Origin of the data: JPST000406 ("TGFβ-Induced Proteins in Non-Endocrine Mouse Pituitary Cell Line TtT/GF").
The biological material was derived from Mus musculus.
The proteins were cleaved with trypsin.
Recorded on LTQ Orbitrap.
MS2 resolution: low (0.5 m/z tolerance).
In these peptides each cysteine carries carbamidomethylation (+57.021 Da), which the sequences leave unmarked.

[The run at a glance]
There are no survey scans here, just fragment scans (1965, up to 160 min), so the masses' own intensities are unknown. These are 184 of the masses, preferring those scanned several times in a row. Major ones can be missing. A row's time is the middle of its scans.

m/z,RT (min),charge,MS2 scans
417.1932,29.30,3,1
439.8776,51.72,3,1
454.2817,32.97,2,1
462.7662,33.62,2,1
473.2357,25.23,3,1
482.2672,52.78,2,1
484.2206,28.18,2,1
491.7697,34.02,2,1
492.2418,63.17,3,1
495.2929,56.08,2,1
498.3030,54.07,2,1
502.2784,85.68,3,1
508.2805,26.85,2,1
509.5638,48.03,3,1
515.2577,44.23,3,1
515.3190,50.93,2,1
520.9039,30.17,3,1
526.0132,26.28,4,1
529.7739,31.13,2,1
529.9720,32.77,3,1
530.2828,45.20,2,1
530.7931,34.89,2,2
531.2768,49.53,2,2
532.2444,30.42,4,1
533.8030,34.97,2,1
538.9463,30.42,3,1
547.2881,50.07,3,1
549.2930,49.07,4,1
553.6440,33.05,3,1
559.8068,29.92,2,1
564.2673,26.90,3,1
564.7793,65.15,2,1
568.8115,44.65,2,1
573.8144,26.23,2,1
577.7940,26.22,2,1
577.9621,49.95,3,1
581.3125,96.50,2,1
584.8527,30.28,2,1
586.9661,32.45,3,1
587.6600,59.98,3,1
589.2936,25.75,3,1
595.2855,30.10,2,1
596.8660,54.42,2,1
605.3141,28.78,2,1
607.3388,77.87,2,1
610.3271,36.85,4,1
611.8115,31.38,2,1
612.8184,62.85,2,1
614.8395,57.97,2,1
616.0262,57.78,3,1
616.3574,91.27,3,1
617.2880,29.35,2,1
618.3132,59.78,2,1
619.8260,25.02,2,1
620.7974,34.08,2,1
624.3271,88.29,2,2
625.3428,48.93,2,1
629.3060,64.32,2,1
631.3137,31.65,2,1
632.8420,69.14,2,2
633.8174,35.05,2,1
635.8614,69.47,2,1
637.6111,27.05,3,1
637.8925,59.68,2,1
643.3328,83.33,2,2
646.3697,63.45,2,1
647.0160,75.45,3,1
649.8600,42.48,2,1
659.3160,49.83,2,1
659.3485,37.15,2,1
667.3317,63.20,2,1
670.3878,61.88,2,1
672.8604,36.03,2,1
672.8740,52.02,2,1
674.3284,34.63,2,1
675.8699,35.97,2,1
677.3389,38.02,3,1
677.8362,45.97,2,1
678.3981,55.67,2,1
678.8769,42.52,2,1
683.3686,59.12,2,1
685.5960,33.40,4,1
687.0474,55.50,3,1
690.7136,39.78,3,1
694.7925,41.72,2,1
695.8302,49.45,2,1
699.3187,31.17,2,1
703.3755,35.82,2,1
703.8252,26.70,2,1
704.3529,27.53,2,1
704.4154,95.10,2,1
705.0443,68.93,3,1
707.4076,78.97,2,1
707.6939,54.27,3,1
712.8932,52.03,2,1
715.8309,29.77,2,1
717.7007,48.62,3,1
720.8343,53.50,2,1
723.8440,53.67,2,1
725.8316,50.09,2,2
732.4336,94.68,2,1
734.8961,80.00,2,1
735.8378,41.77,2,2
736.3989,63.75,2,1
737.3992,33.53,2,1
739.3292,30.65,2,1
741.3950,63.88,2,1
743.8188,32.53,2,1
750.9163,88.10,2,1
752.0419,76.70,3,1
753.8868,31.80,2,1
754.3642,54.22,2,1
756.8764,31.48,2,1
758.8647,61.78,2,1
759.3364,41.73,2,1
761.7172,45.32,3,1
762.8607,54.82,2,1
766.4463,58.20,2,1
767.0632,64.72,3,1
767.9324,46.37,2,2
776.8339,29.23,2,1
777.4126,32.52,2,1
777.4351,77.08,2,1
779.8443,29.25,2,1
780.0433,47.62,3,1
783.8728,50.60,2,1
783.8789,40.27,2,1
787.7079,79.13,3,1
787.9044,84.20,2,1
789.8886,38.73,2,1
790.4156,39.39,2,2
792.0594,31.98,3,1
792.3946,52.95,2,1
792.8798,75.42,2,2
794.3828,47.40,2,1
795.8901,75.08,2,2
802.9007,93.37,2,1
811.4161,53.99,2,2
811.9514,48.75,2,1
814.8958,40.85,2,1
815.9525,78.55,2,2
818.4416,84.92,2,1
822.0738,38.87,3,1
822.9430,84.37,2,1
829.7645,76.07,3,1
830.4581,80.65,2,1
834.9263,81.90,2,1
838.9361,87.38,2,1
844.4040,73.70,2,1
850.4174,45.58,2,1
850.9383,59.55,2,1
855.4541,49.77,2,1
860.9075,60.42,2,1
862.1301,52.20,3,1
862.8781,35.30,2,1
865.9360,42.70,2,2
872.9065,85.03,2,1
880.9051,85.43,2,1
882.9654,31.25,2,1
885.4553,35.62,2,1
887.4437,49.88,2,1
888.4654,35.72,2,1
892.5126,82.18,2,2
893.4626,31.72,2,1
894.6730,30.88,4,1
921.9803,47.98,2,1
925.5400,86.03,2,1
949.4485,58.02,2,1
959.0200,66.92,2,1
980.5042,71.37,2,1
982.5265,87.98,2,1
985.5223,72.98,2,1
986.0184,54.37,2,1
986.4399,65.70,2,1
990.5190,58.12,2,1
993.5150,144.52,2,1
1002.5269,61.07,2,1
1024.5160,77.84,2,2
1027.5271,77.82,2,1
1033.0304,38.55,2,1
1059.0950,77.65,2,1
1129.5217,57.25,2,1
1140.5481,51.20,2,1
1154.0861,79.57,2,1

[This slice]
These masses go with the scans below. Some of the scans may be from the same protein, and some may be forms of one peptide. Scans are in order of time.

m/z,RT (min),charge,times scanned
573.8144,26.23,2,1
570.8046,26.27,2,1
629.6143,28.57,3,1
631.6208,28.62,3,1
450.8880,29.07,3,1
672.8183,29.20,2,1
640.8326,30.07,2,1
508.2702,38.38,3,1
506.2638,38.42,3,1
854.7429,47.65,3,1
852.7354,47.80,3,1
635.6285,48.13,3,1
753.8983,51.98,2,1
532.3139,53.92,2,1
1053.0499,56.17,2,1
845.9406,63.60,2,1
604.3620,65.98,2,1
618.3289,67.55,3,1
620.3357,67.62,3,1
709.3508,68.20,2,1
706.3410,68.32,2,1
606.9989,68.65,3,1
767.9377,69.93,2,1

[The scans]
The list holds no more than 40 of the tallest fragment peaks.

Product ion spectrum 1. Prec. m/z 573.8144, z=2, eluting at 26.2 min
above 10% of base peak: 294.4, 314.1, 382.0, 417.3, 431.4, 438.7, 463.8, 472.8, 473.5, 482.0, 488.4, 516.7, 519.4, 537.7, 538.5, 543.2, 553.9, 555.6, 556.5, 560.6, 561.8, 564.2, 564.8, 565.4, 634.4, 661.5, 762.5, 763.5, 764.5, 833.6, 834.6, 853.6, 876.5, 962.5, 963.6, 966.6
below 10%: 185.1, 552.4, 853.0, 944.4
Fragment matches:
precursor-H2O^2	564.8
y6	762.5
y8^2	482.0
y7	833.6
y5	661.5
y8	962.5
y6 13C	763.5
y4	560.6
y7^2	417.3
y9^2	538.5
y3	431.4
b9	966.6
y8 13C	963.6
y7 13C	834.6
y4 13C	561.8
y2	294.4
y6^2	382.0
b8	853.6
b2	185.1
Suggested sequence: ALEATTEHIR[+6.0201]
Chance of being right: 99%
Source protein: Talin-1 (Tln1, P26039)

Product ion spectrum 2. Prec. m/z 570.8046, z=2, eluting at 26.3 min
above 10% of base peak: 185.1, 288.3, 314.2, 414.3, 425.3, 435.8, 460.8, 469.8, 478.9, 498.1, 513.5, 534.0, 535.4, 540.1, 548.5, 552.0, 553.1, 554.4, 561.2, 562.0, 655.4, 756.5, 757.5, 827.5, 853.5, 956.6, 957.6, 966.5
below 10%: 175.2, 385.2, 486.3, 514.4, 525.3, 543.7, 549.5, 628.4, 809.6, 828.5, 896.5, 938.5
Relative to scan 1, the neutral mass is about 6.02 Da lighter. The peaks in common include scan 1's b2, b8 and b9. Shifted by that mass: scan 1's y2 to 288.3, y3 to 425.3, y4 to 554.4, y5 to 655.4, y6 to 756.5.
Fragment matches:
y6	756.5
precursor-H2O^2	562.0
y8^2	478.9
y7	827.5
y5	655.4
y8	956.6
y4	554.4
b9	966.5
y3	425.3
y7^2	414.3
y6 13C	757.5
y9^2	535.4
y2	288.3
b2	185.1
b8	853.5
b3	314.2
y8 13C	957.6
y1	175.2
y7 13C	828.5
y8-H2O or a9	938.5
b5	486.3
b4	385.2
y7-H2O	809.6
Suggested sequence: ALEATTEHIR
Chance of being right: 99%
Source protein: Talin-1 (Tln1, P26039)

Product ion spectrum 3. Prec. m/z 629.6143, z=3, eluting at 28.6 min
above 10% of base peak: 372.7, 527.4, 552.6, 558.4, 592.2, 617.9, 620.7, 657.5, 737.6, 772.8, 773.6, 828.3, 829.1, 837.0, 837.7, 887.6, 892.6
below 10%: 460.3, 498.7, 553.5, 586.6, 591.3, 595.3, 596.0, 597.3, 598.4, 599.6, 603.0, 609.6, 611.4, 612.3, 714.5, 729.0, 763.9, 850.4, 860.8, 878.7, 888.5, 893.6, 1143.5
Fragment matches:
y14^2	837.0
y15^2	887.6
y13^2	772.8
y10^2 or y15^3	592.2
y12^2	737.6
y14^3	558.4
y6^2	372.7
y11^2	657.5
y9^2	527.4
y5	597.3
b12^2	714.5
b10	1143.5
y4	460.3
y13-H2O^2	763.9
y8^2	498.7
Suggested sequence: ITQACMEGHDFHEGVR
Chance of being right: 99%
Source protein: 3-hydroxyisobutyryl-CoA hydrolase, mitochondrial (Hibch, Q8QZS1)

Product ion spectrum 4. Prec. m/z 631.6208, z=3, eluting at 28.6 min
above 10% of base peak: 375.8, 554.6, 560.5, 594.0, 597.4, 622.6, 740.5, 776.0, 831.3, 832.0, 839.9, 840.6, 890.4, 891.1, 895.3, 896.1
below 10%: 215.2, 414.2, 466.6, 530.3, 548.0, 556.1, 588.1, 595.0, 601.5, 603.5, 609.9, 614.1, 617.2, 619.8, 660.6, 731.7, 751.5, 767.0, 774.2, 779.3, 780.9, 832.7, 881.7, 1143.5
Against scan 3, this peptide measures about 6.02 Da heavier. Recurring here: scan 3's b10. Shifted by that mass, divided by the ion's charge: that scan's y5 to 603.5, y6^2 to 375.8, y9^2 to 530.3, y11^2 to 660.6, y12^2 to 740.5.
Fragment matches:
y13^2	776.0
y14^2	839.9
y12^2	740.5
y15^2	890.4
y15^3	594.0
y14^3	560.5
y6^2	375.8
y11^2	660.6
y9^2	530.3
y13-H2O^2	767.0
b10	1143.5
b2	215.2
b4	414.2
y5	603.5
Suggested sequence: ITQACMEGHDFHEGVR[+6.0201]
Chance of being right: 99%
Source protein: 3-hydroxyisobutyryl-CoA hydrolase, mitochondrial (Hibch, Q8QZS1)

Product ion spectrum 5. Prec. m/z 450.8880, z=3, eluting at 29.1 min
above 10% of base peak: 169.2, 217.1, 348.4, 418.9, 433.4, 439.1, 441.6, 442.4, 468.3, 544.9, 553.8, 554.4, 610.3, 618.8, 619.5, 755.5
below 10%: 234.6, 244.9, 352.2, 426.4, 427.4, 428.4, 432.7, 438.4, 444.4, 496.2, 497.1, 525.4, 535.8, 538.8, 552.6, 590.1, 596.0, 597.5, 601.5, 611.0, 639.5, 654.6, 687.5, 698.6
Fragment matches:
y10^2	553.8
y11^2	619.5
y10-H2O^2	544.9
y11-H2O^2	610.3
y4	468.3
b8-H2O^2	433.4
b8^2	442.4
a2	217.1
y8-H2O^2	418.9
y7	755.5
b2	244.9
y4^2	234.6
b4	497.1
y9^2	496.2
Suggested sequence: LMDHVGTEPSMK[+6.0201]
Chance of being right: 99%
Source protein: Dolichyl-diphosphooligosaccharide--protein glycosyltransferase subunit 2 (Rpn2, Q9DBG6)

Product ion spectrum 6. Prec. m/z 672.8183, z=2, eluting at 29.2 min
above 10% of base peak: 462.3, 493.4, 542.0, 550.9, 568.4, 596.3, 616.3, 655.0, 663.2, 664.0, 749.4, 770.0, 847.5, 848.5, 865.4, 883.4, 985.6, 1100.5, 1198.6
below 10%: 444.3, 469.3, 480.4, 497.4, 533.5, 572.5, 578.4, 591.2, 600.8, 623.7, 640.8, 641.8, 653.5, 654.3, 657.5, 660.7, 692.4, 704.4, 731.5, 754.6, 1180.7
Relative to scan 5, this peptide measures about 6.02 Da lighter. Shared peaks include that scan's b4. Shifted by that mass, divided by the ion's charge: that scan's y4 to 462.3, y7 to 749.4, y9^2 to 493.4, y10^2 to 550.9, y11^2 to 616.3.
Fragment matches:
y7	749.4
precursor-H2O^2	664.0
b8	883.4
b5	596.3
y4	462.3
y8	848.5
y10^2	550.9
y9^2	493.4
a5	568.4
b8-H2O	865.4
y10-H2O^2	542.0
y10	1100.5
y9	985.6
b11	1198.6
y11^2	616.3
b4	497.4
y6	692.4
y5	591.2
y7-H2O	731.5
y4-H2O	444.3
b6	653.5
b5-H2O	578.4
a4	469.3
b11-H2O	1180.7
Suggested sequence: LMDHVGTEPSMK
Chance of being right: 99%
Source protein: Dolichyl-diphosphooligosaccharide--protein glycosyltransferase subunit 2 (Rpn2, Q9DBG6)

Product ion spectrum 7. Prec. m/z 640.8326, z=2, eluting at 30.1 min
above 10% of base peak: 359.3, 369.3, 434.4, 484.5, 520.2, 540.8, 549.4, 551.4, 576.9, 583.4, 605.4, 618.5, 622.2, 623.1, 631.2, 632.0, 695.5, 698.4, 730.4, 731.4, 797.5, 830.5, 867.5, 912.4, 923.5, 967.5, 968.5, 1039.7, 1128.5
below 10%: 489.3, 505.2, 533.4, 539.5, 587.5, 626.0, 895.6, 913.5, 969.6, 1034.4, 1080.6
Fragment matches:
precursor-H2O^2	632.0
b9	912.4
y8	968.5
y7	867.5
y6	730.4
y4	484.5
y3	369.3
y9^2	520.2
y10^2	576.9
y6 13C	731.4
y5	583.4
y9	1039.7
y11^2	605.4
b11	1128.5
b8	797.5
y7^2	434.4
b7	698.4
b6	551.4
b9 13C	913.5
b6-H2O	533.4
y8 13C	969.6
b9-NH3	895.6
Suggested sequence: AGIATHFVDSEK[+6.0201]
Chance of being right: 99%
Source protein: 3-hydroxyisobutyryl-CoA hydrolase, mitochondrial (Hibch, Q8QZS1)

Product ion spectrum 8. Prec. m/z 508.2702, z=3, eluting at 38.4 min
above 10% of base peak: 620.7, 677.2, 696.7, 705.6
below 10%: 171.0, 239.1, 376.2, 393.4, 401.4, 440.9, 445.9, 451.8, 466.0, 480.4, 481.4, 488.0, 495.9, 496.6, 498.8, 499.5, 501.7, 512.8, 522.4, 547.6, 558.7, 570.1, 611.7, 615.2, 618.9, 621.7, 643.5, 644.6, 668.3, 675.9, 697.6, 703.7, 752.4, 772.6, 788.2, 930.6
Fragment matches:
y12^2	705.6
y10^2	620.7
y11^2	677.2
y12-H2O^2	696.7
y4	480.4
b5	499.5
y9^2	570.1
b8^2	440.9
y5	643.5
y6	772.6
b9^2	522.4
y3	393.4
Suggested sequence: IGITNHDEYSLVR[+6.0201]
Chance of being right: 99%
Source protein: Talin-1 (Tln1, P26039)

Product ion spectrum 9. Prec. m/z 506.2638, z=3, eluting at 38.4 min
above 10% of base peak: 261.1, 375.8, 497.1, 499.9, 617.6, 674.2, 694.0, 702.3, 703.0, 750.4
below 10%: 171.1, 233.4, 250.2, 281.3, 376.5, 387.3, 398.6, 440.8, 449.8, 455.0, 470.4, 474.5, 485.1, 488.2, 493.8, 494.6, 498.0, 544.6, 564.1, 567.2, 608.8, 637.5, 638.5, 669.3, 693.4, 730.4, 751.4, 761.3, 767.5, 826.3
Against scan 8, this peptide measures about 6.02 Da lighter. Shared peaks include that scan's b8^2. Shifted by that mass, divided by the ion's charge: that scan's y3 to 387.3, y4 to 474.5, y5 to 637.5, y9^2 to 567.2, y10^2 to 617.6.
Fragment matches:
y12^2	702.3
y11^2	674.2
y10^2	617.6
y9^2	567.2
y4	474.5
y5	637.5
b8^2	440.8
b2	171.1
y3	387.3
Suggested sequence: IGITNHDEYSLVR
Chance of being right: 99%
Source protein: Talin-1 (Tln1, P26039)

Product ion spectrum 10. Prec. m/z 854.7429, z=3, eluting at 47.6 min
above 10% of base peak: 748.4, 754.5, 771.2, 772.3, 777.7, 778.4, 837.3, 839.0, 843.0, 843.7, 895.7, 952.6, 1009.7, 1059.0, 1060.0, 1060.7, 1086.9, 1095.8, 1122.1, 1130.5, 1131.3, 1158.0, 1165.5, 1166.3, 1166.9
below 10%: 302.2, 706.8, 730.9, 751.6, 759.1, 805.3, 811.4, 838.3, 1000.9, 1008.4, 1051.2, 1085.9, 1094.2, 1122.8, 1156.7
Fragment matches:
y21^2	1095.8
y23^2	1166.9
y20^2	1060.0
y19^2	1009.7
y23^3 or b16-H2O^2	778.4
y10	1060.7
y22^2	1131.3
y23-NH3^2 or y23-H2O^2	1158.0
y18^2	952.6
y17^2	895.7
y16^2	839.0
b17^2	837.3
y22-H2O^2	1122.1
y22^3	754.5
y21^3	730.9
y15^2	759.1
y24^3	811.4
b3	302.2
y20-H2O^2	1051.2
Suggested sequence: MVAAATNNLCEAANAAVQGHASQEK[+6.0201]
Chance of being right: 90%
Source protein: Talin-1 (Tln1, P26039)

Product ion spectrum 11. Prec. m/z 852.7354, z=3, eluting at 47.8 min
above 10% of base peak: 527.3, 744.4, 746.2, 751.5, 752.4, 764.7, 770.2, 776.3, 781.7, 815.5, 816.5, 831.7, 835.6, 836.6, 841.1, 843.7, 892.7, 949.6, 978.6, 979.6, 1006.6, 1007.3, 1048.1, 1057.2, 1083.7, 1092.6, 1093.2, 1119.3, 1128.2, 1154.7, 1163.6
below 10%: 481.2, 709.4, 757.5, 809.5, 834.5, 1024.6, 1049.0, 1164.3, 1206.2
Relative to scan 10, the neutral mass is about 6.02 Da lighter. Moved by the same mass, divided by the ion's charge: that scan's y16^2 to 835.6, y17^2 to 892.7, y18^2 to 949.6, y19^2 to 1006.6, y20^2 to 1057.2.
Fragment matches:
y20^2	1057.2
y21^2	1092.6
y23^2	1163.6
y23^3	776.3
y19^2	1006.6
y16^2	835.6
y22^2	1128.2
y21-H2O^2	1083.7
y23-H2O^2	1154.7
y18^2	949.6
b6-H2O	527.3
y20-H2O^2	1048.1
y17^2	892.7
b21-H2O^2	1024.6
Suggested sequence: MVAAATNNLCEAANAAVQGHASQEK
Chance of being right: 90%
Source protein: Talin-1 (Tln1, P26039)

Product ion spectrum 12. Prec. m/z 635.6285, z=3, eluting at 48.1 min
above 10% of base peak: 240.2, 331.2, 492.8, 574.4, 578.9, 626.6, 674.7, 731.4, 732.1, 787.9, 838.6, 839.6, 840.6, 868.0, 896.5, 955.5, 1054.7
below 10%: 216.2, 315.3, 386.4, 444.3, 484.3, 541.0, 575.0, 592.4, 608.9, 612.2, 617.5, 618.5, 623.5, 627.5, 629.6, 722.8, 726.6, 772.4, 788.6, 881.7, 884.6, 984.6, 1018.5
Fragment matches:
y12^2	731.4
y13^2	787.9
y15^2	896.5
y14^3	578.9
y9^2	574.4
y14^2	868.0
y8^2	492.8
y11^2	674.7
b3	331.2
y8	984.6
b6-NH3	612.2
y6	772.4
b9	1018.5
Suggested sequence: LGCINAEYPDSFGHYR[+6.0201]
Chance of being right: 99%
Source protein: Alpha-1,6-mannosyl-glycoprotein 2-beta-N-acetylglucosaminyltransferase (Mgat2, Q921V5)

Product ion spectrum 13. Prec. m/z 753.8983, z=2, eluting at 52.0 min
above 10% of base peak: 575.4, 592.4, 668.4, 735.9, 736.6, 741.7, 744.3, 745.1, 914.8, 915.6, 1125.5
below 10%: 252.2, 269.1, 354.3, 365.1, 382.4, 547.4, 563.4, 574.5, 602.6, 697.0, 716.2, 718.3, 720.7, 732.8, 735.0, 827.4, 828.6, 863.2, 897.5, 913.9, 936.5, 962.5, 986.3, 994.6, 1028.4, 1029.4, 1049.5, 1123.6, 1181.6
Fragment matches:
y11	1125.5
y9	915.6
precursor-H2O^2	745.1
b6-NH3	575.4
y13^2	668.4
b6	592.4
y11^2	563.4
y14^2	697.0
b11	1049.5
a4	354.3
b4	382.4
b6-H2O	574.5
y6	602.6
b3	269.1
y9-H2O	897.5
b3-NH3	252.2
b10	962.5
b4-NH3	365.1
y10	1028.4
Suggested sequence: NGPLPIPSEGSGFTK[+6.0201]
Chance of being right: 99%
Source protein: Proteasome adapter and scaffold protein ECM29 (Ecpas, Q6PDI5)

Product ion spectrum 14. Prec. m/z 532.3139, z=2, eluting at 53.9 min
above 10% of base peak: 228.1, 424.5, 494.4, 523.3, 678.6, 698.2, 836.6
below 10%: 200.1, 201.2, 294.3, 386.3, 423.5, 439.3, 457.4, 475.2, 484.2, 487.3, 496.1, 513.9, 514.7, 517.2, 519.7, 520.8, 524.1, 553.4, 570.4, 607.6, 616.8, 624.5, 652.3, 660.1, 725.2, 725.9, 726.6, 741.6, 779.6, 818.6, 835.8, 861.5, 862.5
Fragment matches:
precursor-H2O^2	523.3
y8	836.6
y6	678.6
y4	494.4
b2	228.1
a2	200.1
y5	607.6
y3	423.5
y7	779.6
y8-H2O	818.6
b4	386.3
b6	570.4
y2	294.3
b5-H2O	439.3
b7-NH3	624.5
b6-NH3	553.4
b5	457.4
Suggested sequence: NLGTALAELR[+6.0201]
Chance of being right: 99%
Source protein: Talin-1 (Tln1, P26039)

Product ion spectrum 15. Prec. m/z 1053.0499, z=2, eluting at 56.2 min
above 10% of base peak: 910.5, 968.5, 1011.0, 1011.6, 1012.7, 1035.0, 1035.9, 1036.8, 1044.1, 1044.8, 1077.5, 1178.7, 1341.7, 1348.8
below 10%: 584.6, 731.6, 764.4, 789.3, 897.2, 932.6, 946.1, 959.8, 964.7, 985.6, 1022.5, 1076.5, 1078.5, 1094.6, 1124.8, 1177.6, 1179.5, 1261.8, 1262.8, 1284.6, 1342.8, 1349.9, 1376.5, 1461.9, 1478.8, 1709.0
Fragment matches:
y8	910.5
y9	1011.6
b11-NH3	1178.7
precursor-H2O^2	1044.1
b10-NH3	1077.5
y12	1348.8
y9 13C	1012.7
b10	1094.6
b11-NH3 13C	1179.5
y12 13C	1349.9
y13^2	731.6
y11	1261.8
y13	1461.9
y16^2	897.2
b11-H2O	1177.6
y5	584.6
b10-H2O	1076.5
b10-NH3 13C	1078.5
y17^2	932.6
y11 13C	1262.8
y10	1124.8
b16-NH3	1709.0
Suggested sequence: QLASEDISHITPTQGFNIK[+6.0201]
Chance of being right: 99%
Source protein: ADP-ribosylation factor-like protein 3 (Arl3, Q9WUL7)

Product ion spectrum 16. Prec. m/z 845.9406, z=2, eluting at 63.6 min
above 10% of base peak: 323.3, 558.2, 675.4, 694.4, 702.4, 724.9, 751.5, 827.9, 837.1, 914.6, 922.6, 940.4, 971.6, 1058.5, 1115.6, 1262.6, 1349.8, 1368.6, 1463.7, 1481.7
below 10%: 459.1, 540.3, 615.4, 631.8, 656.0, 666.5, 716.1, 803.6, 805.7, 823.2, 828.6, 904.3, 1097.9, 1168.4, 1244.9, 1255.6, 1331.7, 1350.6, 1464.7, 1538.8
Fragment matches:
y12	1115.6
y8	751.5
y10	971.6
y14	1349.8
y15^2	724.9
y14^2	675.4
y11	1058.5
b15	1481.7
precursor-H2O^2	837.1
y9	914.6
b15-H2O	1463.7
y13	1262.6
b9-H2O	922.6
y7	694.4
b5-H2O or y12^2	558.2
b9	940.4
y3	323.3
b14	1368.6
b7-H2O	702.4
y13^2	631.8
y14-H2O^2	666.5
y14-H2O	1331.7
b6-H2O	615.4
y15-H2O^2	716.1
b13	1255.6
b16	1538.8
Suggested sequence: EIVSFGSGYGGNSLLGK[+6.0201]
Chance of being right: 99%
Source protein: Phosphoenolpyruvate carboxykinase [GTP], mitochondrial (Pck2, Q8BH04)

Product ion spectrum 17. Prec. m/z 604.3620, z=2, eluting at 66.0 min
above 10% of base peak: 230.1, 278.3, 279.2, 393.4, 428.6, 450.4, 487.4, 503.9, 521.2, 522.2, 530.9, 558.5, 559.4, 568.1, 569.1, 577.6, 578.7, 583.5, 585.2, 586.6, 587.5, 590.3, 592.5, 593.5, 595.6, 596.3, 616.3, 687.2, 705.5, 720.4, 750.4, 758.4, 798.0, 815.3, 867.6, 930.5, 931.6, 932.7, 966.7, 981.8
Fragment matches:
precursor-H2O^2	595.6
y2	278.3
b9	930.5
y6	592.5
b7	758.4
y9	931.6
y4	450.4
b8	815.3
y7	705.5
y3	393.4
y6 13C	593.5
b5	616.3
y5	521.2
y9 13C	932.7
Suggested sequence: YLLLLAAGDPR[+6.0201]
Chance of being right: 99%
Source protein: Proteasome adapter and scaffold protein ECM29 (Ecpas, Q6PDI5)

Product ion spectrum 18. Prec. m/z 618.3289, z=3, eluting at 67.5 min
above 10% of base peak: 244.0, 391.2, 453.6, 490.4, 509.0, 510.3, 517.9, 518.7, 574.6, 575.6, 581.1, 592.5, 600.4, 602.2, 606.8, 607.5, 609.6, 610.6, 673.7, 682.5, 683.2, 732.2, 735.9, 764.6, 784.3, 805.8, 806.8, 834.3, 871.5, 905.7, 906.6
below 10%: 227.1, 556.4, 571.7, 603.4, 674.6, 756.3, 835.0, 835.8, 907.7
Fragment matches:
y13^2	732.2
y10^2	574.6
y8^2	453.6
y14^2	805.8
y5	609.6
y9^2	517.9
y12^2	682.5
y15^2	834.3
y8	905.7
y5 13C	610.6
b2	244.0
b3	391.2
y4	510.3
y8 13C	906.6
b4	490.4
y15^3	556.4
Suggested sequence: WGFVESLEPAQVVHVR
Chance of being right: 99%
Source protein: Large ribosomal subunit protein mL45 (Mrpl45, Q9D0Q7)

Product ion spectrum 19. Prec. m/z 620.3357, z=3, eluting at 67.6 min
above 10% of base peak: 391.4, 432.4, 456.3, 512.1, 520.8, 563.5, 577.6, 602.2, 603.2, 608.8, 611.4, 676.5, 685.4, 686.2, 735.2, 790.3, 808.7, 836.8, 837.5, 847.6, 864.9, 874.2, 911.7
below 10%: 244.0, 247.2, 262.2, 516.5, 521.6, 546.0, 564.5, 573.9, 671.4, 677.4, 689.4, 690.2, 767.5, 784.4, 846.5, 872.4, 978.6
Compared with scan 18, this peptide measures about 6.02 Da heavier. The peaks in common include that scan's b2 and b3. Shifted by that mass, divided by the ion's charge: scan 18's y4 to 516.5, y8 to 911.7, y8^2 to 456.3, y9^2 to 520.8, y10^2 to 577.6.
Fragment matches:
y13^2	735.2
y14^2	808.7
y10^2	577.6
y12^2	685.4
y9^2	520.8
y12-H2O^2	676.5
y8^2	456.3
y9-H2O^2	512.1
y8	911.7
b3	391.4
y4	516.5
b2	244.0
Suggested sequence: WGFVESLEPAQVVHVR[+6.0201]
Chance of being right: 99%
Source protein: Large ribosomal subunit protein mL45 (Mrpl45, Q9D0Q7)

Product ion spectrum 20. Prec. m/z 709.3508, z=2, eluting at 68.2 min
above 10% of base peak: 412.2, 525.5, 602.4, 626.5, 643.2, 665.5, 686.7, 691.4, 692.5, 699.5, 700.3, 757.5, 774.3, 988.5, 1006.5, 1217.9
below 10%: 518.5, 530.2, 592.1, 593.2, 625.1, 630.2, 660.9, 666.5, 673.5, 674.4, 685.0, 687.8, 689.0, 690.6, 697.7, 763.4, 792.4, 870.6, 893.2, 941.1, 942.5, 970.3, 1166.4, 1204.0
Fragment matches:
precursor-H2O^2	700.3
y5	626.5
y6	757.5
y3	412.2
y4	525.5
y10	1217.9
b9	1006.5
b7-H2O	774.3
b9-H2O	988.5
b7	792.4
y7	870.6
b10	1166.4
b5-H2O	530.2
Suggested sequence: TVTDMLMTICAR[+6.0201]
Chance of being right: 99%
Source protein: Talin-1 (Tln1, P26039)

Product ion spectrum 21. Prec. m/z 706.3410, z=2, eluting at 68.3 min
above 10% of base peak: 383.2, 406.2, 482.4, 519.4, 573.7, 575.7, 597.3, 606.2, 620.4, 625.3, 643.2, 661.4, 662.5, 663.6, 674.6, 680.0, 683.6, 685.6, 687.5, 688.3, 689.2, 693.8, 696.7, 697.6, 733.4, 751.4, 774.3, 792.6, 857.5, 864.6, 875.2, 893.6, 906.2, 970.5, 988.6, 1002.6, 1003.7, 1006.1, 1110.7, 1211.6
Compared with scan 20, this peptide measures about 6.02 Da lighter. Shared peaks include that scan's b7. Moved by the same mass: that scan's y3 to 406.2, y4 to 519.4, y5 to 620.4, y6 to 751.4, y7 to 864.6.
Fragment matches:
y3	406.2
y6	751.4
y4	519.4
y5	620.4
b9-H2O	988.6
y7	864.6
y10	1211.6
b6	661.4
b7	792.6
b8	893.6
y6-H2O	733.4
Suggested sequence: TVTDMLMTICAR
Chance of being right: 99%
Source protein: Talin-1 (Tln1, P26039)

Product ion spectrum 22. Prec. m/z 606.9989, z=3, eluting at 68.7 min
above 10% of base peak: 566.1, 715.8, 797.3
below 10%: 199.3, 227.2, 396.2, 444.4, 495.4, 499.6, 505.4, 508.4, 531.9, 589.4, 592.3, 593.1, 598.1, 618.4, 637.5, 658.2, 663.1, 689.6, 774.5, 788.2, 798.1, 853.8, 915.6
Fragment matches:
y15^2	797.3
y14^2	715.8
y11^2	566.1
y13^2	658.2
y15^3	531.9
y16^2	853.8
b2	227.2
y4	396.2
y15-H2O^2	788.2
y8	774.5
b4	505.4
b5	618.4
Suggested sequence: LLYDLADQLHAAVGASR[+6.0201]
Chance of being right: 99%
Source protein: Electron transfer flavoprotein subunit alpha, mitochondrial (Etfa, Q99LC5)

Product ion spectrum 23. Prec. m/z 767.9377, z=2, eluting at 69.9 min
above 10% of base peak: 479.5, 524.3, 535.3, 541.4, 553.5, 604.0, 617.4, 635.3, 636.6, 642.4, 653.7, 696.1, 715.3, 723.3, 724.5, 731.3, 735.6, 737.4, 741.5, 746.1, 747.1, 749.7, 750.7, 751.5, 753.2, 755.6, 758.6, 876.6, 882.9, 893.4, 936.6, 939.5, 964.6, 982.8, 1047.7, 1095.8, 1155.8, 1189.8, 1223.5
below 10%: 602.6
Fragment matches:
precursor-H2O^2	758.6
y6	755.6
y5	642.4
y4	479.5
y8	982.8
b5	553.5
y9	1095.8
b10	1155.8
b8-NH3	876.6
b5-H2O	535.3
Suggested sequence: DPVQLNLLYVQAR[+6.0201]
Chance of being right: 99%
Source protein: Talin-1 (Tln1, P26039) (or a close relative)

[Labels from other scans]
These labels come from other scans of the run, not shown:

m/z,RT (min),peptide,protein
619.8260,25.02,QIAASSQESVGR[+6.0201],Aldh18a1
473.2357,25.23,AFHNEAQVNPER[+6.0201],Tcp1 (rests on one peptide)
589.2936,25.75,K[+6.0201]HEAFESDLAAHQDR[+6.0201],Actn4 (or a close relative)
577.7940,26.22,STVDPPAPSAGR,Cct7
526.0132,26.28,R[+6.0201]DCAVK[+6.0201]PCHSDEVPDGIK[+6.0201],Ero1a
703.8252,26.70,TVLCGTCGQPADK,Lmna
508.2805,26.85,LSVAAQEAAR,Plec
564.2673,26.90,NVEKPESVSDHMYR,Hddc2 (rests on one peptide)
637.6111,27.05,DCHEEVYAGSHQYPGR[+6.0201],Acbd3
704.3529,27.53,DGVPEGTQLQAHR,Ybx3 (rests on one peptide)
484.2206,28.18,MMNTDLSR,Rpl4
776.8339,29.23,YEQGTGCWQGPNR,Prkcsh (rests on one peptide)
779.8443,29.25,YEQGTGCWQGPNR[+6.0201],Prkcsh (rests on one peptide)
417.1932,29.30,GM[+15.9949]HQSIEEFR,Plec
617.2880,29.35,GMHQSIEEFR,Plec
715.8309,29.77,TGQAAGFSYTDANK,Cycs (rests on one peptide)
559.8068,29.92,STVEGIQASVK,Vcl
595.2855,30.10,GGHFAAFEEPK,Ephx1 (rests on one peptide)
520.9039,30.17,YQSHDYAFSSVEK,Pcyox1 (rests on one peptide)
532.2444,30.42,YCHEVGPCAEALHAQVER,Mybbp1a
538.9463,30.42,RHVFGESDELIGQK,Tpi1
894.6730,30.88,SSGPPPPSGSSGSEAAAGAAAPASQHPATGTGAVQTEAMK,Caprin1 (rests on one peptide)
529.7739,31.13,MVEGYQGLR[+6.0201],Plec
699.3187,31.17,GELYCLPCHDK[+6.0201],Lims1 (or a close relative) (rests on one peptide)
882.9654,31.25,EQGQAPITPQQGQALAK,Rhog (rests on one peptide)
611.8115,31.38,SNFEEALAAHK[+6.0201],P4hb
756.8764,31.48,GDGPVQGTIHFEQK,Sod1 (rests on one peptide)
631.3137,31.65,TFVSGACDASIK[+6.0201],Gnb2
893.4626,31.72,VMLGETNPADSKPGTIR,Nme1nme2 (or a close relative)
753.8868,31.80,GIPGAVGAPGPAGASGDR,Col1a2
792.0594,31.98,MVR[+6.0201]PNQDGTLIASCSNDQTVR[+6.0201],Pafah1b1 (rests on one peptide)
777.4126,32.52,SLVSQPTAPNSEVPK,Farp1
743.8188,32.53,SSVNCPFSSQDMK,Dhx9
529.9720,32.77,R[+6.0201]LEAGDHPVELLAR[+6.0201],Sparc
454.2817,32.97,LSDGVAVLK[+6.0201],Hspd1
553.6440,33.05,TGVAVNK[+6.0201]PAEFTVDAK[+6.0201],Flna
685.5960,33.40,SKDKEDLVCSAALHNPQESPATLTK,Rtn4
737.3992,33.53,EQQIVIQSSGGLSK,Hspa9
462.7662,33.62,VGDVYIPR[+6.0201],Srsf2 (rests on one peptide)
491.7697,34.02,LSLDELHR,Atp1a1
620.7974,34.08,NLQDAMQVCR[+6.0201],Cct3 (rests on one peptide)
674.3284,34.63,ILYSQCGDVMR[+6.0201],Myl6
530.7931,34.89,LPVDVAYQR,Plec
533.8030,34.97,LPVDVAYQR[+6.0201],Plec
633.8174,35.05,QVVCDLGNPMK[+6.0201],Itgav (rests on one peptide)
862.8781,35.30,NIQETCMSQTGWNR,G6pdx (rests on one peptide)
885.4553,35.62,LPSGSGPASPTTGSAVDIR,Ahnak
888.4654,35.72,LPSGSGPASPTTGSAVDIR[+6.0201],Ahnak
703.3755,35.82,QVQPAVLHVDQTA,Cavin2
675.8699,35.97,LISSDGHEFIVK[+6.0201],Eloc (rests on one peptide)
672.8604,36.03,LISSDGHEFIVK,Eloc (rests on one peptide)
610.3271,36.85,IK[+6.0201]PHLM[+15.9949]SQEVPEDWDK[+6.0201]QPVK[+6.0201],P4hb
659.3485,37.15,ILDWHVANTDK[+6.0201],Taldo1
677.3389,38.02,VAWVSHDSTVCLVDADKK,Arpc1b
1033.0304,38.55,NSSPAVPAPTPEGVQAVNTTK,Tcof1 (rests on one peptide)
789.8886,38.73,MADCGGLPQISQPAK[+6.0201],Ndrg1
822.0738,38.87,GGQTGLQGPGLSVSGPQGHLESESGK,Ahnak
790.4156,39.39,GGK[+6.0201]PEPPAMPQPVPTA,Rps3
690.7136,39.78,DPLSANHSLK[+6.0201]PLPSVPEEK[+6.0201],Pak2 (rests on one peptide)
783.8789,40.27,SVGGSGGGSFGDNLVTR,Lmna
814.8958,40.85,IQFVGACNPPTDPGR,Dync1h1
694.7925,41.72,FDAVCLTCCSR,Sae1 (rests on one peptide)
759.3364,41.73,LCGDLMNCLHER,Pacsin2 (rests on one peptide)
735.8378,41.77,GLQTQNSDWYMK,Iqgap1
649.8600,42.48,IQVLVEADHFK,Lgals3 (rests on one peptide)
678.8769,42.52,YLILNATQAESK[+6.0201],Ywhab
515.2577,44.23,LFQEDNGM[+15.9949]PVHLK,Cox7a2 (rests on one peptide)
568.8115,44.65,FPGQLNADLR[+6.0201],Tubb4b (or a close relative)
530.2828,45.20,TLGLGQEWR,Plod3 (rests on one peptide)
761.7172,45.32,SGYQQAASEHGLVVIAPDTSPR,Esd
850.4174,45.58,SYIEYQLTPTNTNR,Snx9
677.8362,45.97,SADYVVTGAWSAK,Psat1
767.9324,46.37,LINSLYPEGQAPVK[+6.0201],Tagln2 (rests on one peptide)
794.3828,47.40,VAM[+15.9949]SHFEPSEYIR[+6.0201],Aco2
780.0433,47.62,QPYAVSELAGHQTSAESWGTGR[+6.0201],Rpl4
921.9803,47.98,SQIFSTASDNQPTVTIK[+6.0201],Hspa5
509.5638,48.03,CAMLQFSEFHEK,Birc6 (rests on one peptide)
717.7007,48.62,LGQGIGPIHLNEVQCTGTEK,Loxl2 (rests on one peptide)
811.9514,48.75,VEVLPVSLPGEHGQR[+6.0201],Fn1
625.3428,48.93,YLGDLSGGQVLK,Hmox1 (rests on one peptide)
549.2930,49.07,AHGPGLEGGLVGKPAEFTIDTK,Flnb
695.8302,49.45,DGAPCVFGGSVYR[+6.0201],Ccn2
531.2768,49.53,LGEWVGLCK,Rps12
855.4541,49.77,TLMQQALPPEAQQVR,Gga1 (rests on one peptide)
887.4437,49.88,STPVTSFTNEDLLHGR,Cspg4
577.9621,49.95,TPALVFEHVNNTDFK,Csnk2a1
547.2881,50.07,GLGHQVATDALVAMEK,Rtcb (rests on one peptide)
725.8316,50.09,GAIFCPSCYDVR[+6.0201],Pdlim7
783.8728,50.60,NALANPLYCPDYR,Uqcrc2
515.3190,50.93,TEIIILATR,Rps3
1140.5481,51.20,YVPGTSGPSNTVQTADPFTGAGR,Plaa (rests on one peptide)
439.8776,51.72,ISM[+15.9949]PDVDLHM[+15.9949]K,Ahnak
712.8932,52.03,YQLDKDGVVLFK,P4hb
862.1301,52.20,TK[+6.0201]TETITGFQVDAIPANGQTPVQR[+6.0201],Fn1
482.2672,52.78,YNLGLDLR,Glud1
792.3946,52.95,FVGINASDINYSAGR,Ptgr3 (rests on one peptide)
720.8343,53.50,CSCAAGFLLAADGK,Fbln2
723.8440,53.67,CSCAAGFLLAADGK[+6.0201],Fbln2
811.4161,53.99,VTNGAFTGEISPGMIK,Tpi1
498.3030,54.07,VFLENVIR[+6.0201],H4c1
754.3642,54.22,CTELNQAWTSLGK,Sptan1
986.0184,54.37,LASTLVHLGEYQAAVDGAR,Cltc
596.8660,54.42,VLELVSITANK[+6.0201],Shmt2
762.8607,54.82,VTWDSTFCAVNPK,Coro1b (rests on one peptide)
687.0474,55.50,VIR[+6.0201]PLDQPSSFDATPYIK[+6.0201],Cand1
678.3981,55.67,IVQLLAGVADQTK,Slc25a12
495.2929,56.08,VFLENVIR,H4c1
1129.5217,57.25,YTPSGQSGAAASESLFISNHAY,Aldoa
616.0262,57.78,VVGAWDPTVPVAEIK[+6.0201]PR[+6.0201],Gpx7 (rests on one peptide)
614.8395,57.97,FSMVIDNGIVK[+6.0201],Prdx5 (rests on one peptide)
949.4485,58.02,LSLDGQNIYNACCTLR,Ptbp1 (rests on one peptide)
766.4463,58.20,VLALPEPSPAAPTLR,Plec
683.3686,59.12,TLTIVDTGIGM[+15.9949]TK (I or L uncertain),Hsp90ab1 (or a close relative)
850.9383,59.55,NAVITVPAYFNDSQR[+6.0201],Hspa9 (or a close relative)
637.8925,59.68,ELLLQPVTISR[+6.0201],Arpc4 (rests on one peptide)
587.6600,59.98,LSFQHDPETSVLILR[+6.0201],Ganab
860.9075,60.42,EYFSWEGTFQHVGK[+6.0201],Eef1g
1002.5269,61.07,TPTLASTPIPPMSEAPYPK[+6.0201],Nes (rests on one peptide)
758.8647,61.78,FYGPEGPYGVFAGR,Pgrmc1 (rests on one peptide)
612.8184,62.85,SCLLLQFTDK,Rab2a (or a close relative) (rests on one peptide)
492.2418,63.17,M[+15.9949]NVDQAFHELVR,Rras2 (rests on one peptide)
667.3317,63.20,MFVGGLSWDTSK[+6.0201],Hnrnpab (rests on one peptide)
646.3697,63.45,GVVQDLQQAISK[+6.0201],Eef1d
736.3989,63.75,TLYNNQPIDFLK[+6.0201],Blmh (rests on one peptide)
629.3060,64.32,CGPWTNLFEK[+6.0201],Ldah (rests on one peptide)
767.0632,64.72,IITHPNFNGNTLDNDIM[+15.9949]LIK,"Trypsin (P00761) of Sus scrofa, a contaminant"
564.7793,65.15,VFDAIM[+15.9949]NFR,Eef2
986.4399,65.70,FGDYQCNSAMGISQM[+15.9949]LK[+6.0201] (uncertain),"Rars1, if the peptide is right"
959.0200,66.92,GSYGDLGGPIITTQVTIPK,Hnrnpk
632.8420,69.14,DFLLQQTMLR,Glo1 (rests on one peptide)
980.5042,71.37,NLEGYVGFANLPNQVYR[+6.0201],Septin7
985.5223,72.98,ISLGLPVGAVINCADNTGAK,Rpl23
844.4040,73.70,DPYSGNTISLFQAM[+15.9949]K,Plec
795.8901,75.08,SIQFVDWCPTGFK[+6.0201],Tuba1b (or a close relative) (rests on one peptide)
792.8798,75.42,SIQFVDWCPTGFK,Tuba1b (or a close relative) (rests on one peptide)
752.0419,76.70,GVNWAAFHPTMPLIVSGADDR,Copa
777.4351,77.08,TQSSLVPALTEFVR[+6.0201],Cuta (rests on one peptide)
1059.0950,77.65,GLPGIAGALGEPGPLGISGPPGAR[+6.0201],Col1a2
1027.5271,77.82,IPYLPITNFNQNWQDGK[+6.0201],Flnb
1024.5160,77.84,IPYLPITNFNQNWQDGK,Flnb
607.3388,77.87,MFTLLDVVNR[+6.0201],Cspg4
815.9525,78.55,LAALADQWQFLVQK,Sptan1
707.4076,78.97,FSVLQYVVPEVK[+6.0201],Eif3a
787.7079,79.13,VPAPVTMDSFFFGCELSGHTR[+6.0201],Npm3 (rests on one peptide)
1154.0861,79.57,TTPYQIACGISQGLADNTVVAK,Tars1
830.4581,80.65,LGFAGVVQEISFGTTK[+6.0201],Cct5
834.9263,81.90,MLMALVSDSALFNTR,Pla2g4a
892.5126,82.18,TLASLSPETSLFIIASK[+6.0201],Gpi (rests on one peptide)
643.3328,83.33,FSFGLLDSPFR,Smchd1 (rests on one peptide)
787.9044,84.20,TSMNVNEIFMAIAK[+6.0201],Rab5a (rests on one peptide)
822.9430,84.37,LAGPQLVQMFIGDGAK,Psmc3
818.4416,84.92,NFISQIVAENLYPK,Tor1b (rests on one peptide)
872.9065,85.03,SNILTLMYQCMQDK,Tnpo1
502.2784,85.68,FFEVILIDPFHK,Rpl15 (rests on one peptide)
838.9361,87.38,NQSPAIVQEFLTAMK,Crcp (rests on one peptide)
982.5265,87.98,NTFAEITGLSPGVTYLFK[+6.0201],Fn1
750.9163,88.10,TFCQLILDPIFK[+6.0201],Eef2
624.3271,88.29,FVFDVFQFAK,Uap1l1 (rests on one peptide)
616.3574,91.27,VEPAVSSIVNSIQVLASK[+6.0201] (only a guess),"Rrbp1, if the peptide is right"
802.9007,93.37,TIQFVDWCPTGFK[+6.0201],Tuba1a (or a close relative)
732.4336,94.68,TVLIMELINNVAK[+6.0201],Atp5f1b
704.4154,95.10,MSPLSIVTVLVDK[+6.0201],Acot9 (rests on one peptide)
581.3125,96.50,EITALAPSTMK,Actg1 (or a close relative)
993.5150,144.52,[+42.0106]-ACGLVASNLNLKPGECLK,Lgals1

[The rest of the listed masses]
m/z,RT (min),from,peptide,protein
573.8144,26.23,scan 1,ALEATTEHIR[+6.0201],Tln1
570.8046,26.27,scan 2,ALEATTEHIR,Tln1
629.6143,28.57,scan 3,ITQACMEGHDFHEGVR,Hibch
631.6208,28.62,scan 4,ITQACMEGHDFHEGVR[+6.0201],Hibch
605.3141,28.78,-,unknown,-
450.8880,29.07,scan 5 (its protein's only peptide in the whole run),LMDHVGTEPSMK[+6.0201],Rpn2 (rests on one peptide)
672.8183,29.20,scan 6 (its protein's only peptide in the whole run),LMDHVGTEPSMK,Rpn2 (rests on one peptide)
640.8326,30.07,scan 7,AGIATHFVDSEK[+6.0201],Hibch
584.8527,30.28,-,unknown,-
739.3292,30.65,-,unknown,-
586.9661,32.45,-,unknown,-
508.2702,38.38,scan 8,IGITNHDEYSLVR[+6.0201],Tln1
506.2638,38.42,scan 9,IGITNHDEYSLVR,Tln1
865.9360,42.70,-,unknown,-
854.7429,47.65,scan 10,MVAAATNNLCEAANAAVQGHASQEK[+6.0201],Tln1
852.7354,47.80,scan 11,MVAAATNNLCEAANAAVQGHASQEK,Tln1
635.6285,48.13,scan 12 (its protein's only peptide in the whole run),LGCINAEYPDSFGHYR[+6.0201],Mgat2 (rests on one peptide)
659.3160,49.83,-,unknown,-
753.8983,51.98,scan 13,NGPLPIPSEGSGFTK[+6.0201],Ecpas
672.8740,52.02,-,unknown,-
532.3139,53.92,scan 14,NLGTALAELR[+6.0201],Tln1
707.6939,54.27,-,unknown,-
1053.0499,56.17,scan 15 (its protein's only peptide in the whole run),QLASEDISHITPTQGFNIK[+6.0201],Arl3 (rests on one peptide)
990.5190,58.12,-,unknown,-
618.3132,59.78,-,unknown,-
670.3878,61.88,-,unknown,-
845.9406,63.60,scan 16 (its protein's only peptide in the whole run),EIVSFGSGYGGNSLLGK[+6.0201],Pck2 (rests on one peptide)
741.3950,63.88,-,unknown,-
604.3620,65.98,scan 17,YLLLLAAGDPR[+6.0201],Ecpas
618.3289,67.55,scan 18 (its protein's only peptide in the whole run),WGFVESLEPAQVVHVR,Mrpl45 (rests on one peptide)
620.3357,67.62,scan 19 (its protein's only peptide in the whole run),WGFVESLEPAQVVHVR[+6.0201],Mrpl45 (rests on one peptide)
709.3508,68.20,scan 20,TVTDMLMTICAR[+6.0201],Tln1
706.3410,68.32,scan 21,TVTDMLMTICAR,Tln1
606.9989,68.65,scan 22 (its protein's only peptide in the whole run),LLYDLADQLHAAVGASR[+6.0201],Etfa (rests on one peptide)
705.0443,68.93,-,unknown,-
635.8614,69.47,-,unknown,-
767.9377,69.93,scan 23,DPVQLNLLYVQAR[+6.0201],Tln1 (or a close relative)
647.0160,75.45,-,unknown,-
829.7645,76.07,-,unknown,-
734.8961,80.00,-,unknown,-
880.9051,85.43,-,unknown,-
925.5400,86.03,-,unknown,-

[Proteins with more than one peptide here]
- Scans 1, 2, 8, 9, 10, 11, 14, 20, 21 and 23: 6 peptides of Talin-1 (Tln1, P26039). These scans cover residues 107-131, 208-220, 1026-1035, 2145-2154 and 2399-2423 of its 2541 residues. 1 of the peptides could also come from a close relative.
- Scans 3, 4 and 7: 2 peptides of 3-hydroxyisobutyryl-CoA hydrolase, mitochondrial (Hibch, Q8QZS1). These scans cover residues 209-220 and 331-346 of its 385 residues.
- Scans 13 and 17: 2 peptides of Proteasome adapter and scaffold protein ECM29 (Ecpas, Q6PDI5). These scans cover residues 512-522 and 818-832 of its 1840 residues.